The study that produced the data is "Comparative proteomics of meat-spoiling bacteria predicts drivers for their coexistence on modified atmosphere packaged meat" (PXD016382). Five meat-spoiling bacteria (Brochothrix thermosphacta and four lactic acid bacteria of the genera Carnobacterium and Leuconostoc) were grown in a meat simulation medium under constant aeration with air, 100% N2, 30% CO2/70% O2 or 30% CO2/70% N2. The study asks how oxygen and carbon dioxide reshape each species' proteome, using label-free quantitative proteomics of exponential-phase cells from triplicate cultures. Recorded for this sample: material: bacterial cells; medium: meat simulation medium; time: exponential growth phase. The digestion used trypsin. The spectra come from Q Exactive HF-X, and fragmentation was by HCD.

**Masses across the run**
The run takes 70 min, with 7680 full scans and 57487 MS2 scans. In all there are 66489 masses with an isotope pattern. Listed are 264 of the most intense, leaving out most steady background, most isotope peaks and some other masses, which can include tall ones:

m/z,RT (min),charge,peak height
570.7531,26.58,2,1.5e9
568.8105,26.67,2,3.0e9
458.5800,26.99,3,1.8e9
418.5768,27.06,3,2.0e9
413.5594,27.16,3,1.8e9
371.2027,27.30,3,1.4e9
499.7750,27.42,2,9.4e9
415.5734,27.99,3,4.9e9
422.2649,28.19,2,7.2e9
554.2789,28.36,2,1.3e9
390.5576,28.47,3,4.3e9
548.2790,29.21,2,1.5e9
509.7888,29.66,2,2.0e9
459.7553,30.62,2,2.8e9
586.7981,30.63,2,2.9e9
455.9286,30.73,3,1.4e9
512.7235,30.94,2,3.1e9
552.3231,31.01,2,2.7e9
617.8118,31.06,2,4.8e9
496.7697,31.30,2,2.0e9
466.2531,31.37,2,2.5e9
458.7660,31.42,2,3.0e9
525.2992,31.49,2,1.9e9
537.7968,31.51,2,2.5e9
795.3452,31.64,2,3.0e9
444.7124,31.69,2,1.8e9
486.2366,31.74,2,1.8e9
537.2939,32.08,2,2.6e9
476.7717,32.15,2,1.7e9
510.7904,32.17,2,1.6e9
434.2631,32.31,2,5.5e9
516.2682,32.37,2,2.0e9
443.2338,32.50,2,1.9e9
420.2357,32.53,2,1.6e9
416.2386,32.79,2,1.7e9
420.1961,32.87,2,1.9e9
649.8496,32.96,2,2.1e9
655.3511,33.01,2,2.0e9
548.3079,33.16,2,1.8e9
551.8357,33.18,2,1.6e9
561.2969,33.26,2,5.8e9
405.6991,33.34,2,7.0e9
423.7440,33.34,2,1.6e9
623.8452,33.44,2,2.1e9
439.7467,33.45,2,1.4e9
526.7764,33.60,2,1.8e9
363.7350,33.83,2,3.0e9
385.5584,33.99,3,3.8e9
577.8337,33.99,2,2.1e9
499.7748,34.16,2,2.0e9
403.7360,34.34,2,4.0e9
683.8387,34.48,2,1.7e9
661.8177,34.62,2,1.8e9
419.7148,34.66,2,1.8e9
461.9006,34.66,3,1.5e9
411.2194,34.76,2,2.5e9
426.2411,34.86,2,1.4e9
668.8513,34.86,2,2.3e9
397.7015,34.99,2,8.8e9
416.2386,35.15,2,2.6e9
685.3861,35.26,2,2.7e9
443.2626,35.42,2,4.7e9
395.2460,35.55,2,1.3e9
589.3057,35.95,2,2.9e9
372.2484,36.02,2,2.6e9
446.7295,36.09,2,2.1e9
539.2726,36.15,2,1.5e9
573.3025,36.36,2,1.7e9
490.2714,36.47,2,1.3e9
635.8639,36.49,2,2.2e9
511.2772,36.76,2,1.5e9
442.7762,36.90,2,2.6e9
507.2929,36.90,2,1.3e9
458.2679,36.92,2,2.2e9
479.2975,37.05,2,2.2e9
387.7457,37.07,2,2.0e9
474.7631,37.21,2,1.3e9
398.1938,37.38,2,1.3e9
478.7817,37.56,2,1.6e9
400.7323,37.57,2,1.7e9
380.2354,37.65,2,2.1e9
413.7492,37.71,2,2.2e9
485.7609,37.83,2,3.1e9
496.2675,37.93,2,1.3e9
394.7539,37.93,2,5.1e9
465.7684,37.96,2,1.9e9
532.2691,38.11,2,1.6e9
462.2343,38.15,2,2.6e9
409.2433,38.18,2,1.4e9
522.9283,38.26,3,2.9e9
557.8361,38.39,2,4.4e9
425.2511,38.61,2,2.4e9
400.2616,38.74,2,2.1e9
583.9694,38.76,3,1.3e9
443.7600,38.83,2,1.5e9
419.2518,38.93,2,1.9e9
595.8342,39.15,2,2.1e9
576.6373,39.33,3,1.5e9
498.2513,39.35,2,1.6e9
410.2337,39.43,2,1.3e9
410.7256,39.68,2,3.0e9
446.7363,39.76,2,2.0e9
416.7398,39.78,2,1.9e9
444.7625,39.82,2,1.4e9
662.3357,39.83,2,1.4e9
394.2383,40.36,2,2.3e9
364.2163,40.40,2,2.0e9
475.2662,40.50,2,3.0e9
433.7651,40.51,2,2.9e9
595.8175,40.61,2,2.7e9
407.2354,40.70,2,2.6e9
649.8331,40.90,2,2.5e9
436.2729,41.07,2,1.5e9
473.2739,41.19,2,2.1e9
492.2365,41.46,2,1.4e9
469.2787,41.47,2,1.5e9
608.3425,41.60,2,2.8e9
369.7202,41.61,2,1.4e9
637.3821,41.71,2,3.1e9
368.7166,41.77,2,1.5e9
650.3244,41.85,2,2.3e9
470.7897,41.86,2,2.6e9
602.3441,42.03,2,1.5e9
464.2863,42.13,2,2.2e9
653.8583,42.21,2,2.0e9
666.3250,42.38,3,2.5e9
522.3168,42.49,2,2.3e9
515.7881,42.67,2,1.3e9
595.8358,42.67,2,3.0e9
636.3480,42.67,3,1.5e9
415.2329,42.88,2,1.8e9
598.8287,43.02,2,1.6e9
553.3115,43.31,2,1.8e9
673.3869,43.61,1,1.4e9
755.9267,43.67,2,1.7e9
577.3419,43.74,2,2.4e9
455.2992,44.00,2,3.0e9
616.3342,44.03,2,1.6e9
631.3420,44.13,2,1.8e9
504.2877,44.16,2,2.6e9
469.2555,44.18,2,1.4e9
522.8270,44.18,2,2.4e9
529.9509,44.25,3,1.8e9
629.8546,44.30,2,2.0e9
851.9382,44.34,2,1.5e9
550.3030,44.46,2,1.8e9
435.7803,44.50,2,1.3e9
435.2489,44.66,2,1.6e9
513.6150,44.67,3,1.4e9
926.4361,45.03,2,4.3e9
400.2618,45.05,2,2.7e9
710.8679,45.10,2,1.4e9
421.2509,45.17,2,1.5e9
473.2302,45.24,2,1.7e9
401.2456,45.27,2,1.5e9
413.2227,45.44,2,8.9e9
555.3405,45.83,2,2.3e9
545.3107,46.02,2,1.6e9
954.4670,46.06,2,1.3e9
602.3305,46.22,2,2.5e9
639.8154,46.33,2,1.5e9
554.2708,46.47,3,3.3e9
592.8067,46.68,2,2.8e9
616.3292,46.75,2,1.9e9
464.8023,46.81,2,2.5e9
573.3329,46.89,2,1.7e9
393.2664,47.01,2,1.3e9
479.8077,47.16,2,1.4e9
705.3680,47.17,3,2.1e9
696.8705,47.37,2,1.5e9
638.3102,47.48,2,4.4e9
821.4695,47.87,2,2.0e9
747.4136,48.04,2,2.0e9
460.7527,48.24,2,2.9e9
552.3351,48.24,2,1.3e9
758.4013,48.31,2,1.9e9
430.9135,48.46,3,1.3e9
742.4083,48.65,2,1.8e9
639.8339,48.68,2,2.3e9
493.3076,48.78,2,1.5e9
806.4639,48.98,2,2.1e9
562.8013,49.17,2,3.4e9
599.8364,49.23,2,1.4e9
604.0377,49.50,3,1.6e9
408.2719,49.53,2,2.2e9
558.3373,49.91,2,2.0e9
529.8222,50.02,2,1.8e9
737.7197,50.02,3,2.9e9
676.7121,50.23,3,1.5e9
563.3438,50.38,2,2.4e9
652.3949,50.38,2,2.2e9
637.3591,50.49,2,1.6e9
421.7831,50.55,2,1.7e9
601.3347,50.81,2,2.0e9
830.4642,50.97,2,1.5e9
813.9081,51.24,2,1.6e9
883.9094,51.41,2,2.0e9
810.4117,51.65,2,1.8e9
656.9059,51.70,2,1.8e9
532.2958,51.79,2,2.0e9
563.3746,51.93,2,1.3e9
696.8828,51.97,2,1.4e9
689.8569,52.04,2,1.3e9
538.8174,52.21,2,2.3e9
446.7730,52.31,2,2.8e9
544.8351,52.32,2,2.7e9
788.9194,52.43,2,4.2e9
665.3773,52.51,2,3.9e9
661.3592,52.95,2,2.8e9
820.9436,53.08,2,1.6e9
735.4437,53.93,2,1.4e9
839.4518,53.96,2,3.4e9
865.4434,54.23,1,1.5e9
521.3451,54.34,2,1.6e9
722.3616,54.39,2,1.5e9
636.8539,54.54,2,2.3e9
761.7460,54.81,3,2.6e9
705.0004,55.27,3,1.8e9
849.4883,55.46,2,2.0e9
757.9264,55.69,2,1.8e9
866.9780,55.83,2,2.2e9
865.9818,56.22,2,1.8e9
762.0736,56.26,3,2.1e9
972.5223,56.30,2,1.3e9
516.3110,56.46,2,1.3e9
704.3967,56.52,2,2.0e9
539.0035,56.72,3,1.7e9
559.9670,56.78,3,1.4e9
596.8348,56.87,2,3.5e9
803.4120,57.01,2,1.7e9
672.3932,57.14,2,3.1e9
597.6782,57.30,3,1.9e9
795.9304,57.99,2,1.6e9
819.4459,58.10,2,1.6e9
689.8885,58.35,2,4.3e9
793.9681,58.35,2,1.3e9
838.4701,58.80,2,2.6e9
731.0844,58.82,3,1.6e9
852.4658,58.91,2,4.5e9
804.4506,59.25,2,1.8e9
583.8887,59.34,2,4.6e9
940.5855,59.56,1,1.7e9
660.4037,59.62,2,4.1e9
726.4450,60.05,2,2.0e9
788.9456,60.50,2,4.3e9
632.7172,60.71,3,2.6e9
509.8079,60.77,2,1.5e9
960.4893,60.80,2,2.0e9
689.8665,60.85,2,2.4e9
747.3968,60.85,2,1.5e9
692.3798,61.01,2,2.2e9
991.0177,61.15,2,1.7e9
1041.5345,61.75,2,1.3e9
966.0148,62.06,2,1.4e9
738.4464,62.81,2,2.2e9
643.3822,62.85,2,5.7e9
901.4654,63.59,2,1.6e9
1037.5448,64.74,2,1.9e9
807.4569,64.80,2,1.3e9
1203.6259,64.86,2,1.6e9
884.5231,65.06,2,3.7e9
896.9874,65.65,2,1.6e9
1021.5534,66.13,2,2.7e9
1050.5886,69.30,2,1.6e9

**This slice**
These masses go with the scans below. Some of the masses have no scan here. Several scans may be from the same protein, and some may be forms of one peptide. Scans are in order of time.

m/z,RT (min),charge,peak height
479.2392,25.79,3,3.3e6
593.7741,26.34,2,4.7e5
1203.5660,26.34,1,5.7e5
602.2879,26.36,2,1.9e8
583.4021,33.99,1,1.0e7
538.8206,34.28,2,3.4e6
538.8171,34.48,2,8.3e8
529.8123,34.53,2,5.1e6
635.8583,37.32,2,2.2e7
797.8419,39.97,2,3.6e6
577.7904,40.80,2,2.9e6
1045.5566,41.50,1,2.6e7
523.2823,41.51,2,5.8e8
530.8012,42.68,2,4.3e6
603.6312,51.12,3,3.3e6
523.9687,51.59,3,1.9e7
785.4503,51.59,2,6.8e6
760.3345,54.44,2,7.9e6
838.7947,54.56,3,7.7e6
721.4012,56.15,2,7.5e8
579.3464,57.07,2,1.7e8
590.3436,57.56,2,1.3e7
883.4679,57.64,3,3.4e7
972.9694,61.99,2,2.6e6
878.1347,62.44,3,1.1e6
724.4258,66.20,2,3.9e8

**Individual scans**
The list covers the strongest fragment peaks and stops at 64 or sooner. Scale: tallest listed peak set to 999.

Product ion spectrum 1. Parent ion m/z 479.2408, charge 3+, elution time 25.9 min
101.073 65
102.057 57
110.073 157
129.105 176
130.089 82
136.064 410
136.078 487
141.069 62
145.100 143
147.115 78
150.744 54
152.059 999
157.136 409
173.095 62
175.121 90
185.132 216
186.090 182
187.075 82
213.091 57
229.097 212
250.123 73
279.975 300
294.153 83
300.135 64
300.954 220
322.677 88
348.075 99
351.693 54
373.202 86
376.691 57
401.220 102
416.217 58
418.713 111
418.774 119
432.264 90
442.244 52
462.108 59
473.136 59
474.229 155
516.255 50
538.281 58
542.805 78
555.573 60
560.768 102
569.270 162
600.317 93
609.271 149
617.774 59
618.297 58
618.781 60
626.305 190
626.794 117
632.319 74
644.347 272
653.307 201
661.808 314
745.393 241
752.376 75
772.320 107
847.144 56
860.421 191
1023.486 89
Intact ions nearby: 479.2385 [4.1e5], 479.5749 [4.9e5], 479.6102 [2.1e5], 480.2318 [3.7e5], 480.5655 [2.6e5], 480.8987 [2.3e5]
Sequence: IANNYDTPDREK (99%)
From: Class I SAM-dependent methyltransferase (CNY62_07780, A0A1D2KBM4)
Interpreted peaks:
mz,ion
102.057,immonium E
129.105,y(1)-H2O
130.089,y(1)-NH3
136.078,immonium Y
147.115,y(1)
157.136,a(2)
185.132,b(2)
300.135,internal ANN
322.677,y(5)++
373.202,y(6)++
432.264,y(3)
569.270,y(9)++
617.774,y(10)-NH3++
644.347,y(5)
653.307,y(11)-NH3++
661.808,y(11)++
745.393,y(6)
860.421,y(7)
1023.486,y(8)

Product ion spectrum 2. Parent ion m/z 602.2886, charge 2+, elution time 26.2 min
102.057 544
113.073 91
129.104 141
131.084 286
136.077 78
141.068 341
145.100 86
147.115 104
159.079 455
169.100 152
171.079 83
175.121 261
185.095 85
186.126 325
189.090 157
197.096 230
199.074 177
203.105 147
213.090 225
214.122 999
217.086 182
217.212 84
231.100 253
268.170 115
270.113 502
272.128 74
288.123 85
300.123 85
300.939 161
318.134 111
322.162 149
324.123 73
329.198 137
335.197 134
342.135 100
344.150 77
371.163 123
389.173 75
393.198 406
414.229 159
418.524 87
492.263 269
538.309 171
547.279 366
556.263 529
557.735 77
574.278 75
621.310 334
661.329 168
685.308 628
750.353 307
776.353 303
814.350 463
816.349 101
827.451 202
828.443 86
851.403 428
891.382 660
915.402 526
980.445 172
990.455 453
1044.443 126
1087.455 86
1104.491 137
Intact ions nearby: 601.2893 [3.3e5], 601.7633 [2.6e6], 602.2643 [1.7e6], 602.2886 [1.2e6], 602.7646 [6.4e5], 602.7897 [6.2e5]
Sequence: VNVDDNPDTSK (99%)
From: Thioredoxin (trxA, A0A1D2K295)
Interpreted peaks:
mz,ion
129.104,y(1)-H2O
147.115,y(1)
186.126,a(2)
197.096,b(2)-NH3
214.122,b(2)
322.162,y(6)-H2O++
335.197,y(3)
547.279,y(5)
661.329,y(6)
776.353,y(7)
891.382,y(8)
990.455,y(9)
1104.491,y(10)
Further peaks fit a co-eluting peptide: ASETEEYAM(+15.99)R (2+, m/z 601.76): b(2) 159.079, y(1) 175.121, b(3) 288.123, b(4) 389.173, y(3) 393.198, y(4) 556.263, y(5) 685.308, y(6) 814.350, y(7) 915.402, y(8) 1044.443

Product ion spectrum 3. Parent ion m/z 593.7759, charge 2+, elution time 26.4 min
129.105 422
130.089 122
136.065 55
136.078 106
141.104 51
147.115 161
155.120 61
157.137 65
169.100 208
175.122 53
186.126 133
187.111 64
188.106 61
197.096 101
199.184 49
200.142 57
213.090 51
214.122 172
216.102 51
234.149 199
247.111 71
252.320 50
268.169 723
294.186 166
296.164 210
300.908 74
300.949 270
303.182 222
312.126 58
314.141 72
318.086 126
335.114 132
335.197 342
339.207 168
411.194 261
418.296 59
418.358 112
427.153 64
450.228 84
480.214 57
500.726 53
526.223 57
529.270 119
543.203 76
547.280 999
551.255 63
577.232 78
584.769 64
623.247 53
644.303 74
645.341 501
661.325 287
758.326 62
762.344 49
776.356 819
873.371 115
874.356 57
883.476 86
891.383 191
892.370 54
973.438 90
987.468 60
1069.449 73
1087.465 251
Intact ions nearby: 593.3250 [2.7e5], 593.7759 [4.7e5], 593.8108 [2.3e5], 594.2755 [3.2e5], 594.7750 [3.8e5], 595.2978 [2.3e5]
Sequence: unknown

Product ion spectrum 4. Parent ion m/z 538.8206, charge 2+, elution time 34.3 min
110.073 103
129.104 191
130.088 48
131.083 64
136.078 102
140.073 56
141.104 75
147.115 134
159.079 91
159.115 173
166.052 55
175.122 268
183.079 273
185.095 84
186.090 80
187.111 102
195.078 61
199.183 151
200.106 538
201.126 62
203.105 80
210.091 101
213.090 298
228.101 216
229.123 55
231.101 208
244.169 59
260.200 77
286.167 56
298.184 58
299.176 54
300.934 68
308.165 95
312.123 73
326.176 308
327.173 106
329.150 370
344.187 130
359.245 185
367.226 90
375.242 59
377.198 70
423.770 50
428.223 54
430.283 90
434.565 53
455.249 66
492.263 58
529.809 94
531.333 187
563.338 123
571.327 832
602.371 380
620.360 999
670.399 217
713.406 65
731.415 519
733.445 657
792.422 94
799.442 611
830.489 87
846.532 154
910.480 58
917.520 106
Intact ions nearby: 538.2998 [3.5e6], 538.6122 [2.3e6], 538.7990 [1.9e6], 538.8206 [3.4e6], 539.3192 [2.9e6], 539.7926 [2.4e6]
Sequence: ETIIGYRPK (90%)
From: Thioredoxin (trxA, A0A1D2K295)
Interpreted peaks:
mz,ion
129.104,y(1)-H2O
130.088,y(1)-NH3
136.078,immonium Y
147.115,y(1)
203.105,a(2)
213.090,b(2)-H2O
231.101,b(2)
244.169,y(2)
326.176,b(3)-H2O
344.187,b(3)
367.226,y(6)++
377.198,internal GYR
423.770,y(7)++
529.809,precursor-H2O++
563.338,y(4)
620.360,y(5)
733.445,y(6)
846.532,y(7)
Further peaks fit a co-eluting peptide: ASSVEATAAIR (2+, m/z 538.30): b(2) 159.079, y(1) 175.122, y(3) 359.245, y(4) 430.283, y(5) 531.333, y(6) 602.371, y(7) 731.415, y(8) 830.489, y(9) 917.520

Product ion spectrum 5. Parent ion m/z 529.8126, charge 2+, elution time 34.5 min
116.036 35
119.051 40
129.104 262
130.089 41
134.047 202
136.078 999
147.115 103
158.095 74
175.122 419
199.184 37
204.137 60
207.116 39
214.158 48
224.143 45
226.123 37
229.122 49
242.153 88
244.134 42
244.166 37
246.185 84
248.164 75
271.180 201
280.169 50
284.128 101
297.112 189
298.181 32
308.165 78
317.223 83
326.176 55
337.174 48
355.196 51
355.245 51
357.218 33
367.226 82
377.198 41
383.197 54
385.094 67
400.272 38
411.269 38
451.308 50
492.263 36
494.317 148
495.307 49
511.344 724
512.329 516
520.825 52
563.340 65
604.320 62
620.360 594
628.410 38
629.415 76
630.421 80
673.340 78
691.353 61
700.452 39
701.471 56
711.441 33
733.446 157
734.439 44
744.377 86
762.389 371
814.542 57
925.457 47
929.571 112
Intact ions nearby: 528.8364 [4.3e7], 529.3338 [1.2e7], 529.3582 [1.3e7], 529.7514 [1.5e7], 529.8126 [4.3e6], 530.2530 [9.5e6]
Compared with scan 4, this peptide measures about 18.02 Da lighter. Recurring here: that scan's y(1), y(2), y(4), y(5), y(6) and y(6)++. Shifted by that mass: that scan's b(3) to 326.176.
Sequence: ET(-18.01)IIGYRPK (75%); E(-18.01)TIIGYRPK (10%)
From: Thioredoxin (trxA, A0A1D2K295)
Interpreted peaks for the first candidate:
mz,ion
129.104,y(1)-H2O
130.089,y(1)-NH3
136.078,immonium Y
147.115,y(1)
244.166,y(2)
298.181,a(3)
308.165,b(3)-H2O
326.176,b(3)
367.226,y(6)++
377.198,internal GYR
400.272,y(3)
563.340,y(4)
620.360,y(5)
733.446,y(6)
929.571,y(8)

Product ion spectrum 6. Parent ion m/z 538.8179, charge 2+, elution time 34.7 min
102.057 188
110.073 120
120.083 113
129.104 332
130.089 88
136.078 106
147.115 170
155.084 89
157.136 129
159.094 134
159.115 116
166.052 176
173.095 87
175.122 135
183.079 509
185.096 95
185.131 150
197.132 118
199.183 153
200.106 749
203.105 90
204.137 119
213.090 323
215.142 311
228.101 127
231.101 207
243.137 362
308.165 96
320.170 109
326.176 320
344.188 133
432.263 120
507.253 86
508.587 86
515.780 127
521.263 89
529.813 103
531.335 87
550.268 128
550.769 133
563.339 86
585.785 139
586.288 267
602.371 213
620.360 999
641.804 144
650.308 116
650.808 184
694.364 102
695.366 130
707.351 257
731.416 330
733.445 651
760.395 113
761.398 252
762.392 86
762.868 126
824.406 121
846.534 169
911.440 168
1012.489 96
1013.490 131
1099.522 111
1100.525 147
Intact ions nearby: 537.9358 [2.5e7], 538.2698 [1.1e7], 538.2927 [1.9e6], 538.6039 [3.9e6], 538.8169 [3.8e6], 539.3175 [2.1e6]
Same precursor as scan 4 and at about the same time. The peaks in common include that scan's b(2), b(3), y(1), y(4), y(5), y(6) and y(7).
Sequence: ETIIGYRPK (99%)
From: Thioredoxin (trxA, A0A1D2K295)
Interpreted peaks:
mz,ion
102.057,a(1)
129.104,y(1)-H2O
130.089,y(1)-NH3
136.078,immonium Y
147.115,y(1)
203.105,a(2)
213.090,b(2)-H2O
231.101,b(2)
326.176,b(3)-H2O
344.188,b(3)
529.813,precursor-H2O++
563.339,y(4)
620.360,y(5)
733.445,y(6)
846.534,y(7)

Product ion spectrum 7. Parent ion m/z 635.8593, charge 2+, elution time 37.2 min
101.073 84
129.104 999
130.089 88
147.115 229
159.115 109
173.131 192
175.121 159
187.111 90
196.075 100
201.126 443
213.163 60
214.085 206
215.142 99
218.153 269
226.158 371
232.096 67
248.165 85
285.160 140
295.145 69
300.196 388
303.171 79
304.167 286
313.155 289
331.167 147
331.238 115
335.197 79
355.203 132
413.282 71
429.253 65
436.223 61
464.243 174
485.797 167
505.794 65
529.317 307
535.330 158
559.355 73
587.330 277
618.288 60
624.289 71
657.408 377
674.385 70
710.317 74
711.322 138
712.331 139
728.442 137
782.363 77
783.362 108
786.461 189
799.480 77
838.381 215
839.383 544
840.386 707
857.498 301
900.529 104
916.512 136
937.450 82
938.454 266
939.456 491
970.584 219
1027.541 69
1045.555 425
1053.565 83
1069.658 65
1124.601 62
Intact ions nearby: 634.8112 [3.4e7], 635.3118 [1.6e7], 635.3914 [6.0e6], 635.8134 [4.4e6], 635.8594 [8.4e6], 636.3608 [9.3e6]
Sequence: PKEELDEVIAK (99%)
From: Thioredoxin (trxA, A0A1D2K295)
Interpreted peaks:
mz,ion
129.104,y(1)-H2O
130.089,y(1)-NH3
147.115,y(1)
201.126,y(2)-NH3
218.153,y(2)
226.158,b(2)
331.238,y(3)
355.203,b(3)
413.282,y(4)-NH3
559.355,y(5)
587.330,y(10)++
674.385,y(6)
916.512,y(8)
1027.541,y(9)-H2O
1045.555,y(9)
1053.565,b(9)
1124.601,b(10)

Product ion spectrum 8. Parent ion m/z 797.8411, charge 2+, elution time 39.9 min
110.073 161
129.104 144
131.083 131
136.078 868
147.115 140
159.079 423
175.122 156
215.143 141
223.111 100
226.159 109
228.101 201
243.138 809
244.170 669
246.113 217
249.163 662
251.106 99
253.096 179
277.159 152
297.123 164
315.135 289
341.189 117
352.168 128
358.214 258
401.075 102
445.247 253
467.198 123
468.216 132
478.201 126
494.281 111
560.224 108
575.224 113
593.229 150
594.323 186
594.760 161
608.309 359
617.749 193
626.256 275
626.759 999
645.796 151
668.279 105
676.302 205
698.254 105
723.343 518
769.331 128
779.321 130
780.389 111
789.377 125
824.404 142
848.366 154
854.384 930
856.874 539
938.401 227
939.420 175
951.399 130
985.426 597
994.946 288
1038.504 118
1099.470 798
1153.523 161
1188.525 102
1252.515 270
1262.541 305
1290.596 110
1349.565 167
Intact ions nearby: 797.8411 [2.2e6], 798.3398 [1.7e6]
Sequence: TGSSYNMMDYSNPK (99%)
From: Peptide ABC transporter substrate-binding protein (BTBSAS_40076, A0A1D2L3X5)
Interpreted peaks:
mz,ion
129.104,y(1)-H2O
131.083,a(2)
136.078,immonium Y
147.115,y(1)
159.079,b(2)
223.111,internal SY-CO
226.159,y(2)-H2O
228.101,b(3)-H2O
244.170,y(2)
246.113,b(3)
251.106,internal SY
315.135,b(4)-H2O
341.189,y(3)-NH3
358.214,y(3)
445.247,y(4)
478.201,b(5)-H2O
593.229,b(6)-NH3
608.309,y(5)
723.343,y(6)
854.384,y(7)
985.426,y(8)
1099.470,y(9)
1262.541,y(10)
1349.565,y(11)

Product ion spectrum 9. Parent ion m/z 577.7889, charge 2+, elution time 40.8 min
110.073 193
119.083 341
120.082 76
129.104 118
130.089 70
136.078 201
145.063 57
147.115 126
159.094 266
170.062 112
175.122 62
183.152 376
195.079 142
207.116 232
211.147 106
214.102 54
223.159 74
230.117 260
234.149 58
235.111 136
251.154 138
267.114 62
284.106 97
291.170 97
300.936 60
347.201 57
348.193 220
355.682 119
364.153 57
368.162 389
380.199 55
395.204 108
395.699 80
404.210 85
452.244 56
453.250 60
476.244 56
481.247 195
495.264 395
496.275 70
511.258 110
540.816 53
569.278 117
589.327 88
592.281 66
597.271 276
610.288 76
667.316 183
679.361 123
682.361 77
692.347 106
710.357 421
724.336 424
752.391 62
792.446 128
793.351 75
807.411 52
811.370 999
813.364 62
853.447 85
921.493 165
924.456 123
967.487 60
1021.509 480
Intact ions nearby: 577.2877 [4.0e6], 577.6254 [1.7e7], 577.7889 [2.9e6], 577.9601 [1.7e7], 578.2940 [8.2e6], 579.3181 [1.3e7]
Sequence: WNTYIEAEK at M+1 (90%)
From: Peptide ABC transporter substrate-binding protein (BTBSAS_40076, A0A1D2L3X5)
Interpreted peaks:
mz,ion
129.104,y(1)-H2O
130.089,y(1)-NH3
136.078,immonium Y
147.115,y(1)
159.094,immonium W
284.106,b(2)-NH3
347.201,y(3)
476.244,y(4)
589.327,y(5)
752.391,y(6)
853.447,y(7)
967.487,y(8)

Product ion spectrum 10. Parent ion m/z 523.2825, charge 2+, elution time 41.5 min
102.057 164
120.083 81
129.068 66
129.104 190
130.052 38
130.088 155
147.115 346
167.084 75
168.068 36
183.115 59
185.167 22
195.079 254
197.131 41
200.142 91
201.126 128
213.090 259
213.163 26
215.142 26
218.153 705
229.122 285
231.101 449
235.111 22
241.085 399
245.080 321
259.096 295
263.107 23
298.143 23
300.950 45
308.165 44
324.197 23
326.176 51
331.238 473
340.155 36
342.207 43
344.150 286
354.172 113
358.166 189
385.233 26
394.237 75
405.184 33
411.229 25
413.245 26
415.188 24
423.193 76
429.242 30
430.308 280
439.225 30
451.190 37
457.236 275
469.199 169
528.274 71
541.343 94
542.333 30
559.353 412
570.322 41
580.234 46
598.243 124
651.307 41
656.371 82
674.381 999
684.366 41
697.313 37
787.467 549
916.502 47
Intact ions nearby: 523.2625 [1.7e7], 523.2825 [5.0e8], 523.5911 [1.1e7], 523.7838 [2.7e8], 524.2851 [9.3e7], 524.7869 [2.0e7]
Compared with scan 7, the neutral mass is about 225.15 Da lighter. Recurring here: scan 7's y(1), y(2), y(3), y(5) and y(6).
Sequence: EELDEVIAK (99%)
From: Thioredoxin (trxA, A0A1D2K295)
Interpreted peaks:
mz,ion
102.057,a(1)
129.104,y(1)-H2O
130.088,y(1)-NH3
147.115,y(1)
185.167,internal VI-CO
200.142,y(2)-H2O
201.126,y(2)-NH3
213.163,internal VI
218.153,y(2)
229.122,internal LD
231.101,a(2)
241.085,b(2)-H2O
245.080,internal DE
259.096,b(2)
324.197,internal EVI-H2O
331.238,y(3)
340.155,internal ELD-H2O
342.207,internal EVI
344.150,internal DEV
354.172,b(3)-H2O
358.166,internal ELD
385.233,y(7)-H2O++
394.237,y(7)++
413.245,internal EVIA
430.308,y(4)
457.236,internal LDEV
469.199,b(4)-H2O
541.343,y(5)-H2O
559.353,y(5)
598.243,b(5)-H2O
656.371,y(6)-H2O
674.381,y(6)
697.313,b(6)-H2O
787.467,y(7)

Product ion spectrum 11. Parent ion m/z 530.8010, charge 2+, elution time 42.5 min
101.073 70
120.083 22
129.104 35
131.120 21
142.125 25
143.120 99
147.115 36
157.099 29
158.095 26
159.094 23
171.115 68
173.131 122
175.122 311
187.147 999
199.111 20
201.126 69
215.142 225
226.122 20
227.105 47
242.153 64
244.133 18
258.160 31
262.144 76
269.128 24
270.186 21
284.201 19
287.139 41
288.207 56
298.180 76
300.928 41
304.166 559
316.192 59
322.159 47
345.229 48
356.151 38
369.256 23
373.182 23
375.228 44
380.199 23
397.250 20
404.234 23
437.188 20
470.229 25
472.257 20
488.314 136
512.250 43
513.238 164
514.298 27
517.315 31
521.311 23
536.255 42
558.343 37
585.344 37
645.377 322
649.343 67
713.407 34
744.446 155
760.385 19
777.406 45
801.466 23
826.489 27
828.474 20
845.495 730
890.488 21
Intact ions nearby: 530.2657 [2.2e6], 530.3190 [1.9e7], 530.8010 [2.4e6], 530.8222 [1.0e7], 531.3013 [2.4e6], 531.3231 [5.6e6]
Sequence: AVIQIVDM(+15.99)R (90%)
From: Probable GTP-binding protein EngB (engB, A0A1D2KQB9)
Interpreted peaks:
mz,ion
101.073,immonium Q
143.120,a(2)
158.095,y(1)-NH3
171.115,b(2)
175.122,y(1)
258.160,y(2)-CH4SO
284.201,b(3)
322.159,y(2)
380.199,y(6)-H2O++
437.188,y(3)
472.257,y(4)-CH4SO
536.255,y(4)
585.344,y(5)-CH4SO
649.343,y(5)
713.407,y(6)-CH4SO
777.406,y(6)
826.489,y(7)-CH4SO
890.488,y(7)
Further peaks fit a co-eluting peptide: TITVSNVGLR (2+, m/z 530.32): b(2) 215.142, y(2) 288.207, b(3) 316.192, y(3) 345.229, y(5) 558.343, y(6) 645.377, y(7) 744.446, y(8) 845.495

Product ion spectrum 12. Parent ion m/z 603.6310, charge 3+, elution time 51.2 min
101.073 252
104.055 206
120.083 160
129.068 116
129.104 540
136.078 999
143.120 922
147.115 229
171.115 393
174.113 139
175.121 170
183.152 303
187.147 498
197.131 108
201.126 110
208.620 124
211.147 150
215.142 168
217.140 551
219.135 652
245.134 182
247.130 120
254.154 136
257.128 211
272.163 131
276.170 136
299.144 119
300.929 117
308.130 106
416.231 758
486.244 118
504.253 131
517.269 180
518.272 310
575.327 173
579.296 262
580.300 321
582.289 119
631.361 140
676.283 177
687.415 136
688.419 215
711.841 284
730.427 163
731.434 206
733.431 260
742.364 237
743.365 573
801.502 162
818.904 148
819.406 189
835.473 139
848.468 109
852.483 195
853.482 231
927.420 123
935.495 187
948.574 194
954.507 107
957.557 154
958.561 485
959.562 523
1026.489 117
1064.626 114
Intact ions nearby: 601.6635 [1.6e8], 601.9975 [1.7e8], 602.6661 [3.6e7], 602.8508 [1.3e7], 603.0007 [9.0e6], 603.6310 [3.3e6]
Sequence: MKDWDPTSDSWTLVK (90%)
From: Peptide ABC transporter substrate-binding protein (BTBSAS_40076, A0A1D2L3X5)
Interpreted peaks:
mz,ion
104.055,immonium M
129.104,y(1)-H2O
147.115,y(1)
676.283,b(5)
733.431,y(6)
848.468,y(7)
935.495,y(8)

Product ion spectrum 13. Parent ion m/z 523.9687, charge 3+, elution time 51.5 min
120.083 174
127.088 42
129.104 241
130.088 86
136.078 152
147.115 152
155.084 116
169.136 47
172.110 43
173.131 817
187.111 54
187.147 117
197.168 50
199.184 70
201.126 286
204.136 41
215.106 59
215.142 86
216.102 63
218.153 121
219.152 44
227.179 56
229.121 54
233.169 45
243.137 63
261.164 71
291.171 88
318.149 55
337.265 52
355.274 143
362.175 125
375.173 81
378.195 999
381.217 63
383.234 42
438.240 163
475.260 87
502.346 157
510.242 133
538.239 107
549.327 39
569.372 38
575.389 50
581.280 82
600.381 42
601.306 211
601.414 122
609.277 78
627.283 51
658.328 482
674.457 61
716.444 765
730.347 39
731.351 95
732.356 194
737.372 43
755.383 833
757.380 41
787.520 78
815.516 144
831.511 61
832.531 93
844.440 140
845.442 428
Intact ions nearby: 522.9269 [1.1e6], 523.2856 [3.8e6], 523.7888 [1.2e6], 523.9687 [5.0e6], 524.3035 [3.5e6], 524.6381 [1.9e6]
Sequence: KLIFVDVPGYGYAK (99%)
From: Probable GTP-binding protein EngB (engB, A0A1D2KQB9)
Interpreted peaks:
mz,ion
120.083,immonium F
127.088,internal PG-CO
129.104,y(1)-H2O
130.088,y(1)-NH3
136.078,immonium Y
147.115,y(1)
155.084,internal PG
169.136,b(3)-H2O++
187.111,internal VD-CO
199.184,internal LI-CO
201.126,y(2)-NH3
215.106,internal VD
218.153,y(2)
227.179,internal LI
233.169,internal IF-CO
261.164,internal IF
318.149,internal PGY
337.265,b(3)-H2O
355.274,b(3)
362.175,internal FVD
375.173,internal PGYG
378.195,y(7)++
381.217,y(3)
438.240,y(4)
475.260,internal IFVD
502.346,b(4)
538.239,internal PGYGY
601.306,y(5)
601.414,b(5)
609.277,internal PGYGYA
658.328,y(6)
716.444,b(6)
755.383,y(7)
787.520,a(7)
815.516,b(7)

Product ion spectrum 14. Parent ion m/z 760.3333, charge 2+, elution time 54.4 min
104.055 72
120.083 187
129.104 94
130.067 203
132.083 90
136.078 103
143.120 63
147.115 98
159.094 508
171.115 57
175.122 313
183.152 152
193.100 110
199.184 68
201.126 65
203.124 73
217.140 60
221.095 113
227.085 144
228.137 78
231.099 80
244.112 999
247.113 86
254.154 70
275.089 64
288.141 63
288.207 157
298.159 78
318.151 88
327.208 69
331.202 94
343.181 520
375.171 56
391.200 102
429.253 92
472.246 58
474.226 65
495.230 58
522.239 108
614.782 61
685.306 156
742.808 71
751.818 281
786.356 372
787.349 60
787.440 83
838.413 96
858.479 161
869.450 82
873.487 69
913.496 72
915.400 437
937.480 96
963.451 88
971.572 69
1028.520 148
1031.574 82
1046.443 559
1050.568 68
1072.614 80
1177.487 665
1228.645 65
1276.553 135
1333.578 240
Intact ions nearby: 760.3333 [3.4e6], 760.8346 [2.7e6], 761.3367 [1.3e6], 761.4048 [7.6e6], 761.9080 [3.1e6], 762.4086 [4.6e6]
Sequence: WGVMMETYMTDR (99%)
From: Probable GTP-binding protein EngB (engB, A0A1D2KQB9)
Interpreted peaks:
mz,ion
104.055,immonium M
136.078,immonium Y
159.094,immonium W
175.122,y(1)
231.099,internal ET
244.112,b(2)
288.141,internal GVM
343.181,b(3)
391.200,y(3)
474.226,b(4)
522.239,y(4)
685.306,y(5)
751.818,precursor-NH3++
786.356,y(6)
915.400,y(7)
1046.443,y(8)
1177.487,y(9)
1276.553,y(10)
1333.578,y(11)
Further peaks fit a co-eluting peptide: STFLTIAGGLQTPSK (2+, m/z 760.93): y(1) 147.115, y(3) 331.202, y(8) 787.440, y(9) 858.479, y(10) 971.572, y(11) 1072.614

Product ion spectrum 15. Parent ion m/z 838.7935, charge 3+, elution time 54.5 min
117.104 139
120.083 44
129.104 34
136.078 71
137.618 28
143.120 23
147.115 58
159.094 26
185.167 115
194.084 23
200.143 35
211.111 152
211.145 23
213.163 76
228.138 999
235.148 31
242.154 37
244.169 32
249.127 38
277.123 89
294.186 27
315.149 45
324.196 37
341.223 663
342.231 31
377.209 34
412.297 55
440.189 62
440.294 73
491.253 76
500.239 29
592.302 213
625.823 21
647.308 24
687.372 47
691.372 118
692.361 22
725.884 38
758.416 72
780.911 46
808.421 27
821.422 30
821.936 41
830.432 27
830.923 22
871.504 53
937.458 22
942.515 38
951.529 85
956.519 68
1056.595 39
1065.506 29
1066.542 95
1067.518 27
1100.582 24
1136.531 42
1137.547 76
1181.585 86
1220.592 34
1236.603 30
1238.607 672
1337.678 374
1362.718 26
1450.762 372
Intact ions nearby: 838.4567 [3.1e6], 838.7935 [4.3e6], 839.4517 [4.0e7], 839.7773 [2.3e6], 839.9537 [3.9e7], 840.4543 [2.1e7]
Sequence: IAIKDDAASAPLYQNAIASLENPK at M+1 (75%); other (25%)
From: Peptide ABC transporter substrate-binding protein (BTBSAS_40076, A0A1D2L3X5), if the peptide is right
Interpreted peaks:
mz,ion
129.104,y(1)-H2O
136.078,immonium Y
147.115,y(1)
244.169,y(2)
687.372,y(6)
758.416,y(7)
821.936,b(16)++
871.504,y(8)
956.519,b(10)

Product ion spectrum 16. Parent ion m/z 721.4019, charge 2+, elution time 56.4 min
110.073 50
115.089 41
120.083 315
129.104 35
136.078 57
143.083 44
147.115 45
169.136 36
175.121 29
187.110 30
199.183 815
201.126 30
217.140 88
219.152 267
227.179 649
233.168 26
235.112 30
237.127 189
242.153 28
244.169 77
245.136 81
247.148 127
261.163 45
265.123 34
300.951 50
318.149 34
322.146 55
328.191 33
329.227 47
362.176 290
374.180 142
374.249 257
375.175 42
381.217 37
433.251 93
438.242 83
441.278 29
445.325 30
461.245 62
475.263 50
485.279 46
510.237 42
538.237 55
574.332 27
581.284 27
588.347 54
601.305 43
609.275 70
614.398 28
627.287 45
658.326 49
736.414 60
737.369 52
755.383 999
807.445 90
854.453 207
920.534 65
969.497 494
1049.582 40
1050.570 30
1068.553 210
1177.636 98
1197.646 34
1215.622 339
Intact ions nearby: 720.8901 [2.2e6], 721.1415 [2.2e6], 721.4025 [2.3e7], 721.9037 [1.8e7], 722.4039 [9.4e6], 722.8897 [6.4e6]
Relative to scan 13, this peptide measures about 128.10 Da lighter. The peaks in common include scan 13's y(1), y(3), y(4), y(5), y(6) and y(7). Moved by the same mass: that scan's b(3) to 227.179 (b(2) here), b(4) to 374.249 (b(3) here), b(6) to 588.347 (b(5) here).
Sequence: LIFVDVPGYGYAK (99%)
From: Probable GTP-binding protein EngB (engB, A0A1D2KQB9)
Interpreted peaks:
mz,ion
120.083,immonium F
129.104,y(1)-H2O
136.078,immonium Y
147.115,y(1)
199.183,a(2)
201.126,y(2)-NH3
219.152,internal FV-CO
227.179,b(2)
233.168,internal IF-CO
235.112,internal YA
247.148,internal FV
261.163,internal IF
318.149,internal PGY
362.176,internal FVD
374.249,b(3)
381.217,y(3)
438.242,y(4)
461.245,internal FVDV
475.263,internal IFVD
538.237,internal PGYGY
588.347,b(5)
601.305,y(5)
609.275,internal PGYGYA
658.326,y(6)
755.383,y(7)
854.453,y(8)
1068.553,y(10)
1215.622,y(11)

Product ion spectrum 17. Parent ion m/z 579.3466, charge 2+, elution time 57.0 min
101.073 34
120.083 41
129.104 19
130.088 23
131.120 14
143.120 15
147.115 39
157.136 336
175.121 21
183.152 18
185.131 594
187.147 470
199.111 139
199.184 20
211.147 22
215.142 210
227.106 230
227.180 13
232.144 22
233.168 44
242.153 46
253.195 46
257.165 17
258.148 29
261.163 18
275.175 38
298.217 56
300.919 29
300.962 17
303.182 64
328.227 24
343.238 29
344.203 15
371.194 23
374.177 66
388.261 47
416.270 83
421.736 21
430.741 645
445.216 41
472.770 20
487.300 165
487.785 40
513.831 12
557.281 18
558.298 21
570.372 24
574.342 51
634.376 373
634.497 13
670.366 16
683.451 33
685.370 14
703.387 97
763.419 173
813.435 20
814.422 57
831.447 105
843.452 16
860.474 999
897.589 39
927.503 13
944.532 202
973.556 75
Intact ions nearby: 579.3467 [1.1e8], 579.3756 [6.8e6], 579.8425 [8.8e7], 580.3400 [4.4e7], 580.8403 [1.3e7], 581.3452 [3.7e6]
Sequence: ALLPEFALAGR (99%)
From: Probable GTP-binding protein EngB (engB, A0A1D2KQB9)
Interpreted peaks:
mz,ion
120.083,immonium F
157.136,a(2)
175.121,y(1)
183.152,internal LP-CO
185.131,b(2)
199.111,internal PE-CO
199.184,internal LL-CO
211.147,internal LP
227.106,internal PE
227.180,internal LL
232.144,y(2)
242.153,internal LAG
298.217,b(3)
303.182,y(3)
374.177,internal PEF
416.270,y(4)
421.736,y(8)-H2O++
430.741,y(8)++
445.216,internal PEFA
558.298,internal PEFAL
634.376,y(6)
763.419,y(7)
843.452,y(8)-NH3
860.474,y(8)
973.556,y(9)
Further peaks fit a co-eluting peptide: TLLQEWLQK (2+, m/z 579.84): y(1) 147.115, b(2) 215.142, y(2) 275.175, b(3) 328.227, y(3) 388.261, y(4) 574.342, y(5) 703.387, y(6) 831.447, y(7) 944.532

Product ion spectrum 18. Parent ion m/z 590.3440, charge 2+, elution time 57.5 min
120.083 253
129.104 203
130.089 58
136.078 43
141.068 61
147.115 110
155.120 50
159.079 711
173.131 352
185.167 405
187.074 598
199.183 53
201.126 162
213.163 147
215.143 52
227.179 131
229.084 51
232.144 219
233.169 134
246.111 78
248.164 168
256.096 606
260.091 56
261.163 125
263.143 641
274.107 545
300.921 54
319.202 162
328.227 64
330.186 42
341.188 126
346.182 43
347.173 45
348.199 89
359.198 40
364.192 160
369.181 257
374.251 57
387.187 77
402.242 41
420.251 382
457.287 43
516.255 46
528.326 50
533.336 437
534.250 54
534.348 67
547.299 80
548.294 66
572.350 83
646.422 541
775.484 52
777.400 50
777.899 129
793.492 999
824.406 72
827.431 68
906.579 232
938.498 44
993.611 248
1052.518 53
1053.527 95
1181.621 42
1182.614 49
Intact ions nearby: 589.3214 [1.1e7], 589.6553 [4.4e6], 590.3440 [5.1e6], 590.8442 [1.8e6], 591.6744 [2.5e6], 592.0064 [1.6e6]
Sequence: DASLFILTATK (99%)
From: Class I SAM-dependent methyltransferase (CNY62_07780, A0A1D2KBM4)
Interpreted peaks:
mz,ion
120.083,immonium F
129.104,y(1)-H2O
130.089,y(1)-NH3
147.115,y(1)
159.079,a(2)
173.131,internal SL-CO
187.074,b(2)
199.183,internal IL-CO
201.126,internal SL
215.143,internal LT
227.179,internal IL
233.169,internal LF-CO
246.111,a(3)
248.164,y(2)
256.096,b(3)-H2O
261.163,internal LF
274.107,b(3)
319.202,y(3)
328.227,internal ILT
330.186,internal SLF-H2O
348.199,internal SLF
369.181,b(4)-H2O
374.251,internal LFI
402.242,y(4)-H2O
420.251,y(4)
516.255,b(5)-H2O
533.336,y(5)
646.422,y(6)
775.484,y(7)-H2O
793.492,y(7)
906.579,y(8)
993.611,y(9)

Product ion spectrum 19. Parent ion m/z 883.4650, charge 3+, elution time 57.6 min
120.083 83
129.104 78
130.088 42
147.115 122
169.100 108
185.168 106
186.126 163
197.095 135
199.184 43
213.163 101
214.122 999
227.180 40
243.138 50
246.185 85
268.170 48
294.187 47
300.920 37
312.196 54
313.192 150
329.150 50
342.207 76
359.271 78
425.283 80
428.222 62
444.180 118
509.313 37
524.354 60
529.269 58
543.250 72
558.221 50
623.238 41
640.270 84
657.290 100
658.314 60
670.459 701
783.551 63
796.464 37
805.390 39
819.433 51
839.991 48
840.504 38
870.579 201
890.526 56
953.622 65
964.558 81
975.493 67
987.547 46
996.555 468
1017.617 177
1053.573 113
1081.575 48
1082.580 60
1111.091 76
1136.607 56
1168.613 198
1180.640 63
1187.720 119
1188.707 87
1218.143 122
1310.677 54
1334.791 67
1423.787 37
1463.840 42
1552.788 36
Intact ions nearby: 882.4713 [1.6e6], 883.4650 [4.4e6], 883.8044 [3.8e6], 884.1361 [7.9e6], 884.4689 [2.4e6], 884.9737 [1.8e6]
Sequence: VNVDDNPDTSKEFGIM(+15.99)SIPTLLVK (99%)
From: Thioredoxin (trxA, A0A1D2K295)
Interpreted peaks:
mz,ion
120.083,immonium F
129.104,y(1)-H2O
130.088,y(1)-NH3
147.115,y(1)
185.168,internal LV-CO
186.126,a(2)
197.095,b(2)-NH3
199.184,internal LL-CO
213.163,internal LV
214.122,b(2)
227.180,internal LL
246.185,y(2)
294.187,internal IPT-H2O
312.196,internal IPT
313.192,b(3)
329.150,internal NVD
359.271,y(3)
425.283,internal IPTL
428.222,b(4)
444.180,internal NVDD
509.313,y(9)++
524.354,internal PTLLV
529.269,internal PDTSK
543.250,b(5)
640.270,b(6)-NH3
657.290,b(6)
658.314,internal PDTSKE
670.459,y(6)
783.551,y(7)
839.991,y(15)++
870.579,y(8)
953.622,y(9)-CH4SO
964.558,y(18)-CH4SO++
987.547,y(18)-H2O++
996.555,y(18)++
1017.617,y(9)
1053.573,y(19)++
1111.091,y(20)++
1136.607,y(21)-CH4SO++
1168.613,y(21)++
1187.720,y(11)
1218.143,y(22)++
1334.791,y(12)
1463.840,y(13)

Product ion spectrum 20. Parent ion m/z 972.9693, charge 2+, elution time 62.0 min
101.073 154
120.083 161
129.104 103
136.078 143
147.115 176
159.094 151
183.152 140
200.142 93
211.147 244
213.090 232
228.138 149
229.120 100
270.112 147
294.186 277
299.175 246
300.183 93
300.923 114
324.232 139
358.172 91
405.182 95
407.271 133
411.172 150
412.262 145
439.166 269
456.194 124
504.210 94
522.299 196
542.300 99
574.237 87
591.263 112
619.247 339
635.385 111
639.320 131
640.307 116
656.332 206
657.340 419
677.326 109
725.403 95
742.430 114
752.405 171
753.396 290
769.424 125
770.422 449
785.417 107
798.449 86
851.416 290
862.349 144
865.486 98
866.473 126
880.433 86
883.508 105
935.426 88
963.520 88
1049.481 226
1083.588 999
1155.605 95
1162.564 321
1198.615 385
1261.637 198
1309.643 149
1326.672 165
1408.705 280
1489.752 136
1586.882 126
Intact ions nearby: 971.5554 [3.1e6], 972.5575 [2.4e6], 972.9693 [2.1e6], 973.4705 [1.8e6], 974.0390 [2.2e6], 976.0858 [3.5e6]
Sequence: WGPDYQDPSTYIDLFK (99%)
From: Peptide ABC transporter substrate-binding protein (BTBSAS_40076, A0A1D2L3X5)
Interpreted peaks:
mz,ion
101.073,immonium Q
120.083,immonium F
129.104,y(1)-H2O
136.078,immonium Y
147.115,y(1)
159.094,immonium W
270.112,internal GPD
294.186,y(2)
407.271,y(3)
456.194,b(4)
522.299,y(4)
542.300,y(9)++
619.247,internal PDYQD
635.385,y(5)
677.326,internal PSTYID
798.449,y(6)
851.416,y(14)++
862.349,b(7)
1083.588,y(9)
1198.615,y(10)
1309.643,y(11)-NH3
1326.672,y(11)
1489.752,y(12)

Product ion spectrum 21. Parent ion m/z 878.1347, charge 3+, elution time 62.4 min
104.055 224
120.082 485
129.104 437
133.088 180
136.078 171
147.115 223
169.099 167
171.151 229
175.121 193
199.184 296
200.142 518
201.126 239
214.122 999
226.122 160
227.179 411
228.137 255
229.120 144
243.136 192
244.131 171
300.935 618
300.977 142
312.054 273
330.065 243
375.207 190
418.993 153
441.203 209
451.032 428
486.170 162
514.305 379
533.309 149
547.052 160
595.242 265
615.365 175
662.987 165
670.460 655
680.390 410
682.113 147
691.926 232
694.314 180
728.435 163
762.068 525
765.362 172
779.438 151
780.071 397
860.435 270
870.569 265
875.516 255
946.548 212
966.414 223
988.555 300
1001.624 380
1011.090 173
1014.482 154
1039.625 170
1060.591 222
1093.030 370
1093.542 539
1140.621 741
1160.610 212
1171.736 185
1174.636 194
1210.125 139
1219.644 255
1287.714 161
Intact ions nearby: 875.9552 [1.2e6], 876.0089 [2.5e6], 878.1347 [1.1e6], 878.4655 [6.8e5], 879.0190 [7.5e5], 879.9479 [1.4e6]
Against scan 19, this peptide measures about 15.99 Da lighter. The peaks in common include scan 19's b(2), y(1), y(6) and y(8). Moved by the same mass, divided by the ion's charge: scan 19's y(9) to 1001.624, y(11) to 1171.736, y(18)++ to 988.555, y(21)++ to 1160.610.
Sequence: VNVDDNPDTSKEFGIMSIPTLLVK (90%)
From: Thioredoxin (trxA, A0A1D2K295)
Interpreted peaks:
mz,ion
104.055,immonium M
120.082,immonium F
129.104,y(1)-H2O
147.115,y(1)
214.122,b(2)
670.460,y(6)
870.569,y(8)
988.555,y(18)++
1001.624,y(9)
1160.610,y(21)++
1171.736,y(11)

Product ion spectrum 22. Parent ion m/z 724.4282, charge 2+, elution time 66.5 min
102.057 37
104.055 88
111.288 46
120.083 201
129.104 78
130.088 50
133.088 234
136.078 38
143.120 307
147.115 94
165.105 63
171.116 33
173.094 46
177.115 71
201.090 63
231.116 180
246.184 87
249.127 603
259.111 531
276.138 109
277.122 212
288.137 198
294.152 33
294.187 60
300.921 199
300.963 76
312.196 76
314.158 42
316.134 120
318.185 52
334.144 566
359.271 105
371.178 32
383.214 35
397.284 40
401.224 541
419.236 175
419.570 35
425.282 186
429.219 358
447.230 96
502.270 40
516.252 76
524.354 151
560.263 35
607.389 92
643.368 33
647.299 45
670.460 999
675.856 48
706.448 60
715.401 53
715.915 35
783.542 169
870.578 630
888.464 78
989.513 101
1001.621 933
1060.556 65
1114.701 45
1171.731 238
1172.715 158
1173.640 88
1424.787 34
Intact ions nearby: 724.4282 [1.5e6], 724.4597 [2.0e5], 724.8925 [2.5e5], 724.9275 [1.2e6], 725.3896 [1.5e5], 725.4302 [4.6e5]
Against scan 21, this peptide measures about 1184.54 Da lighter. The peaks in common include scan 21's y(1), y(6), y(8), y(9) and y(11).
Sequence: EFGIMSIPTLLVK (99%)
From: Thioredoxin (trxA, A0A1D2K295)
Interpreted peaks:
mz,ion
102.057,a(1)
104.055,immonium M
120.083,immonium F
129.104,y(1)-H2O
130.088,y(1)-NH3
143.120,internal GI-CO
147.115,y(1)
171.116,internal GI
246.184,y(2)
249.127,a(2)
259.111,b(2)-H2O
277.122,b(2)
294.187,internal IPT-H2O
312.196,internal IPT
316.134,b(3)-H2O
318.185,internal FGI
334.144,b(3)
359.271,y(3)
419.236,a(4)
425.282,internal IPTL
429.219,b(4)-H2O
447.230,b(4)
524.354,internal PTLLV
560.263,b(5)-H2O
647.299,b(6)-H2O
670.460,y(6)
715.915,precursor-NH3++
783.542,y(7)
870.578,y(8)
1001.621,y(9)
1114.701,y(10)
1171.731,y(11)

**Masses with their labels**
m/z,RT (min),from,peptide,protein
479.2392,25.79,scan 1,IANNYDTPDREK,Class I SAM-dependent methyltransferase (A0A1D2KBM4)
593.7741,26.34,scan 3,not assigned,-
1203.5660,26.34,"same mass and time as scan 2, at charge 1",VNVDDNPDTSK,trxA
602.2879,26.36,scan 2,VNVDDNPDTSK,trxA
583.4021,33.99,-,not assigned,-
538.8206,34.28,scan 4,ETIIGYRPK,trxA
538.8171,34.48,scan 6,ETIIGYRPK,trxA
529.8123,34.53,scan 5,ET(-18.01)IIGYRPK (site uncertain),trxA
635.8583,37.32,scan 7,PKEELDEVIAK,trxA
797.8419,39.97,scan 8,TGSSYNMMDYSNPK,Peptide ABC transporter substrate-binding protein (A0A1D2L3X5)
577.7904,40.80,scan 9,WNTYIEAEK at M+1,Peptide ABC transporter substrate-binding protein (A0A1D2L3X5)
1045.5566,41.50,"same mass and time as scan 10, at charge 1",EELDEVIAK,trxA
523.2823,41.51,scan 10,EELDEVIAK,trxA
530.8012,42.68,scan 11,AVIQIVDM(+15.99)R,engB
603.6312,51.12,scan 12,MKDWDPTSDSWTLVK,Peptide ABC transporter substrate-binding protein (A0A1D2L3X5)
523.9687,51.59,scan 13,KLIFVDVPGYGYAK,engB
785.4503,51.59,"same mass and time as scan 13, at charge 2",KLIFVDVPGYGYAK,engB
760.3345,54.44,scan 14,WGVMMETYMTDR,engB
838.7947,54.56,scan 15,IAIKDDAASAPLYQNAIASLENPK at M+1 (uncertain),"Peptide ABC transporter substrate-binding protein (A0A1D2L3X5), if the peptide is right"
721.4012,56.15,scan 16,LIFVDVPGYGYAK,engB
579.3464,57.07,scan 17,ALLPEFALAGR,engB
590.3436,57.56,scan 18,DASLFILTATK,Class I SAM-dependent methyltransferase (A0A1D2KBM4)
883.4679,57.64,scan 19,VNVDDNPDTSKEFGIM(+15.99)SIPTLLVK,trxA
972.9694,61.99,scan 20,WGPDYQDPSTYIDLFK,Peptide ABC transporter substrate-binding protein (A0A1D2L3X5)
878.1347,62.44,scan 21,VNVDDNPDTSKEFGIMSIPTLLVK,trxA
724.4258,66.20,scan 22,EFGIMSIPTLLVK,trxA

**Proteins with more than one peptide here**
- Scans 1 and 18: 2 peptides of Class I SAM-dependent methyltransferase (CNY62_07780, A0A1D2KBM4). These scans cover residues 10-21 and 193-203 of its 205 residues.
- Scans 2, 4, 5, 6, 7, 10, 19, 21 and 22: 6 peptides of Thioredoxin (trxA, A0A1D2K295). These scans cover residues 56-79 and 86-103 of its 105 residues.
- Scans 8, 9, 12 and 20: 4 peptides of Peptide ABC transporter substrate-binding protein (BTBSAS_40076, A0A1D2L3X5). These scans cover residues 223-237, 452-481 and 501-509 of its 554 residues. Scan 15 may belong here too.
- Scans 11, 13, 14, 16 and 17: 5 peptides of Probable GTP-binding protein EngB (engB, A0A1D2KQB9). These scans cover residues 21-31, 70-83, 92-103 and 108-116 of its 193 residues.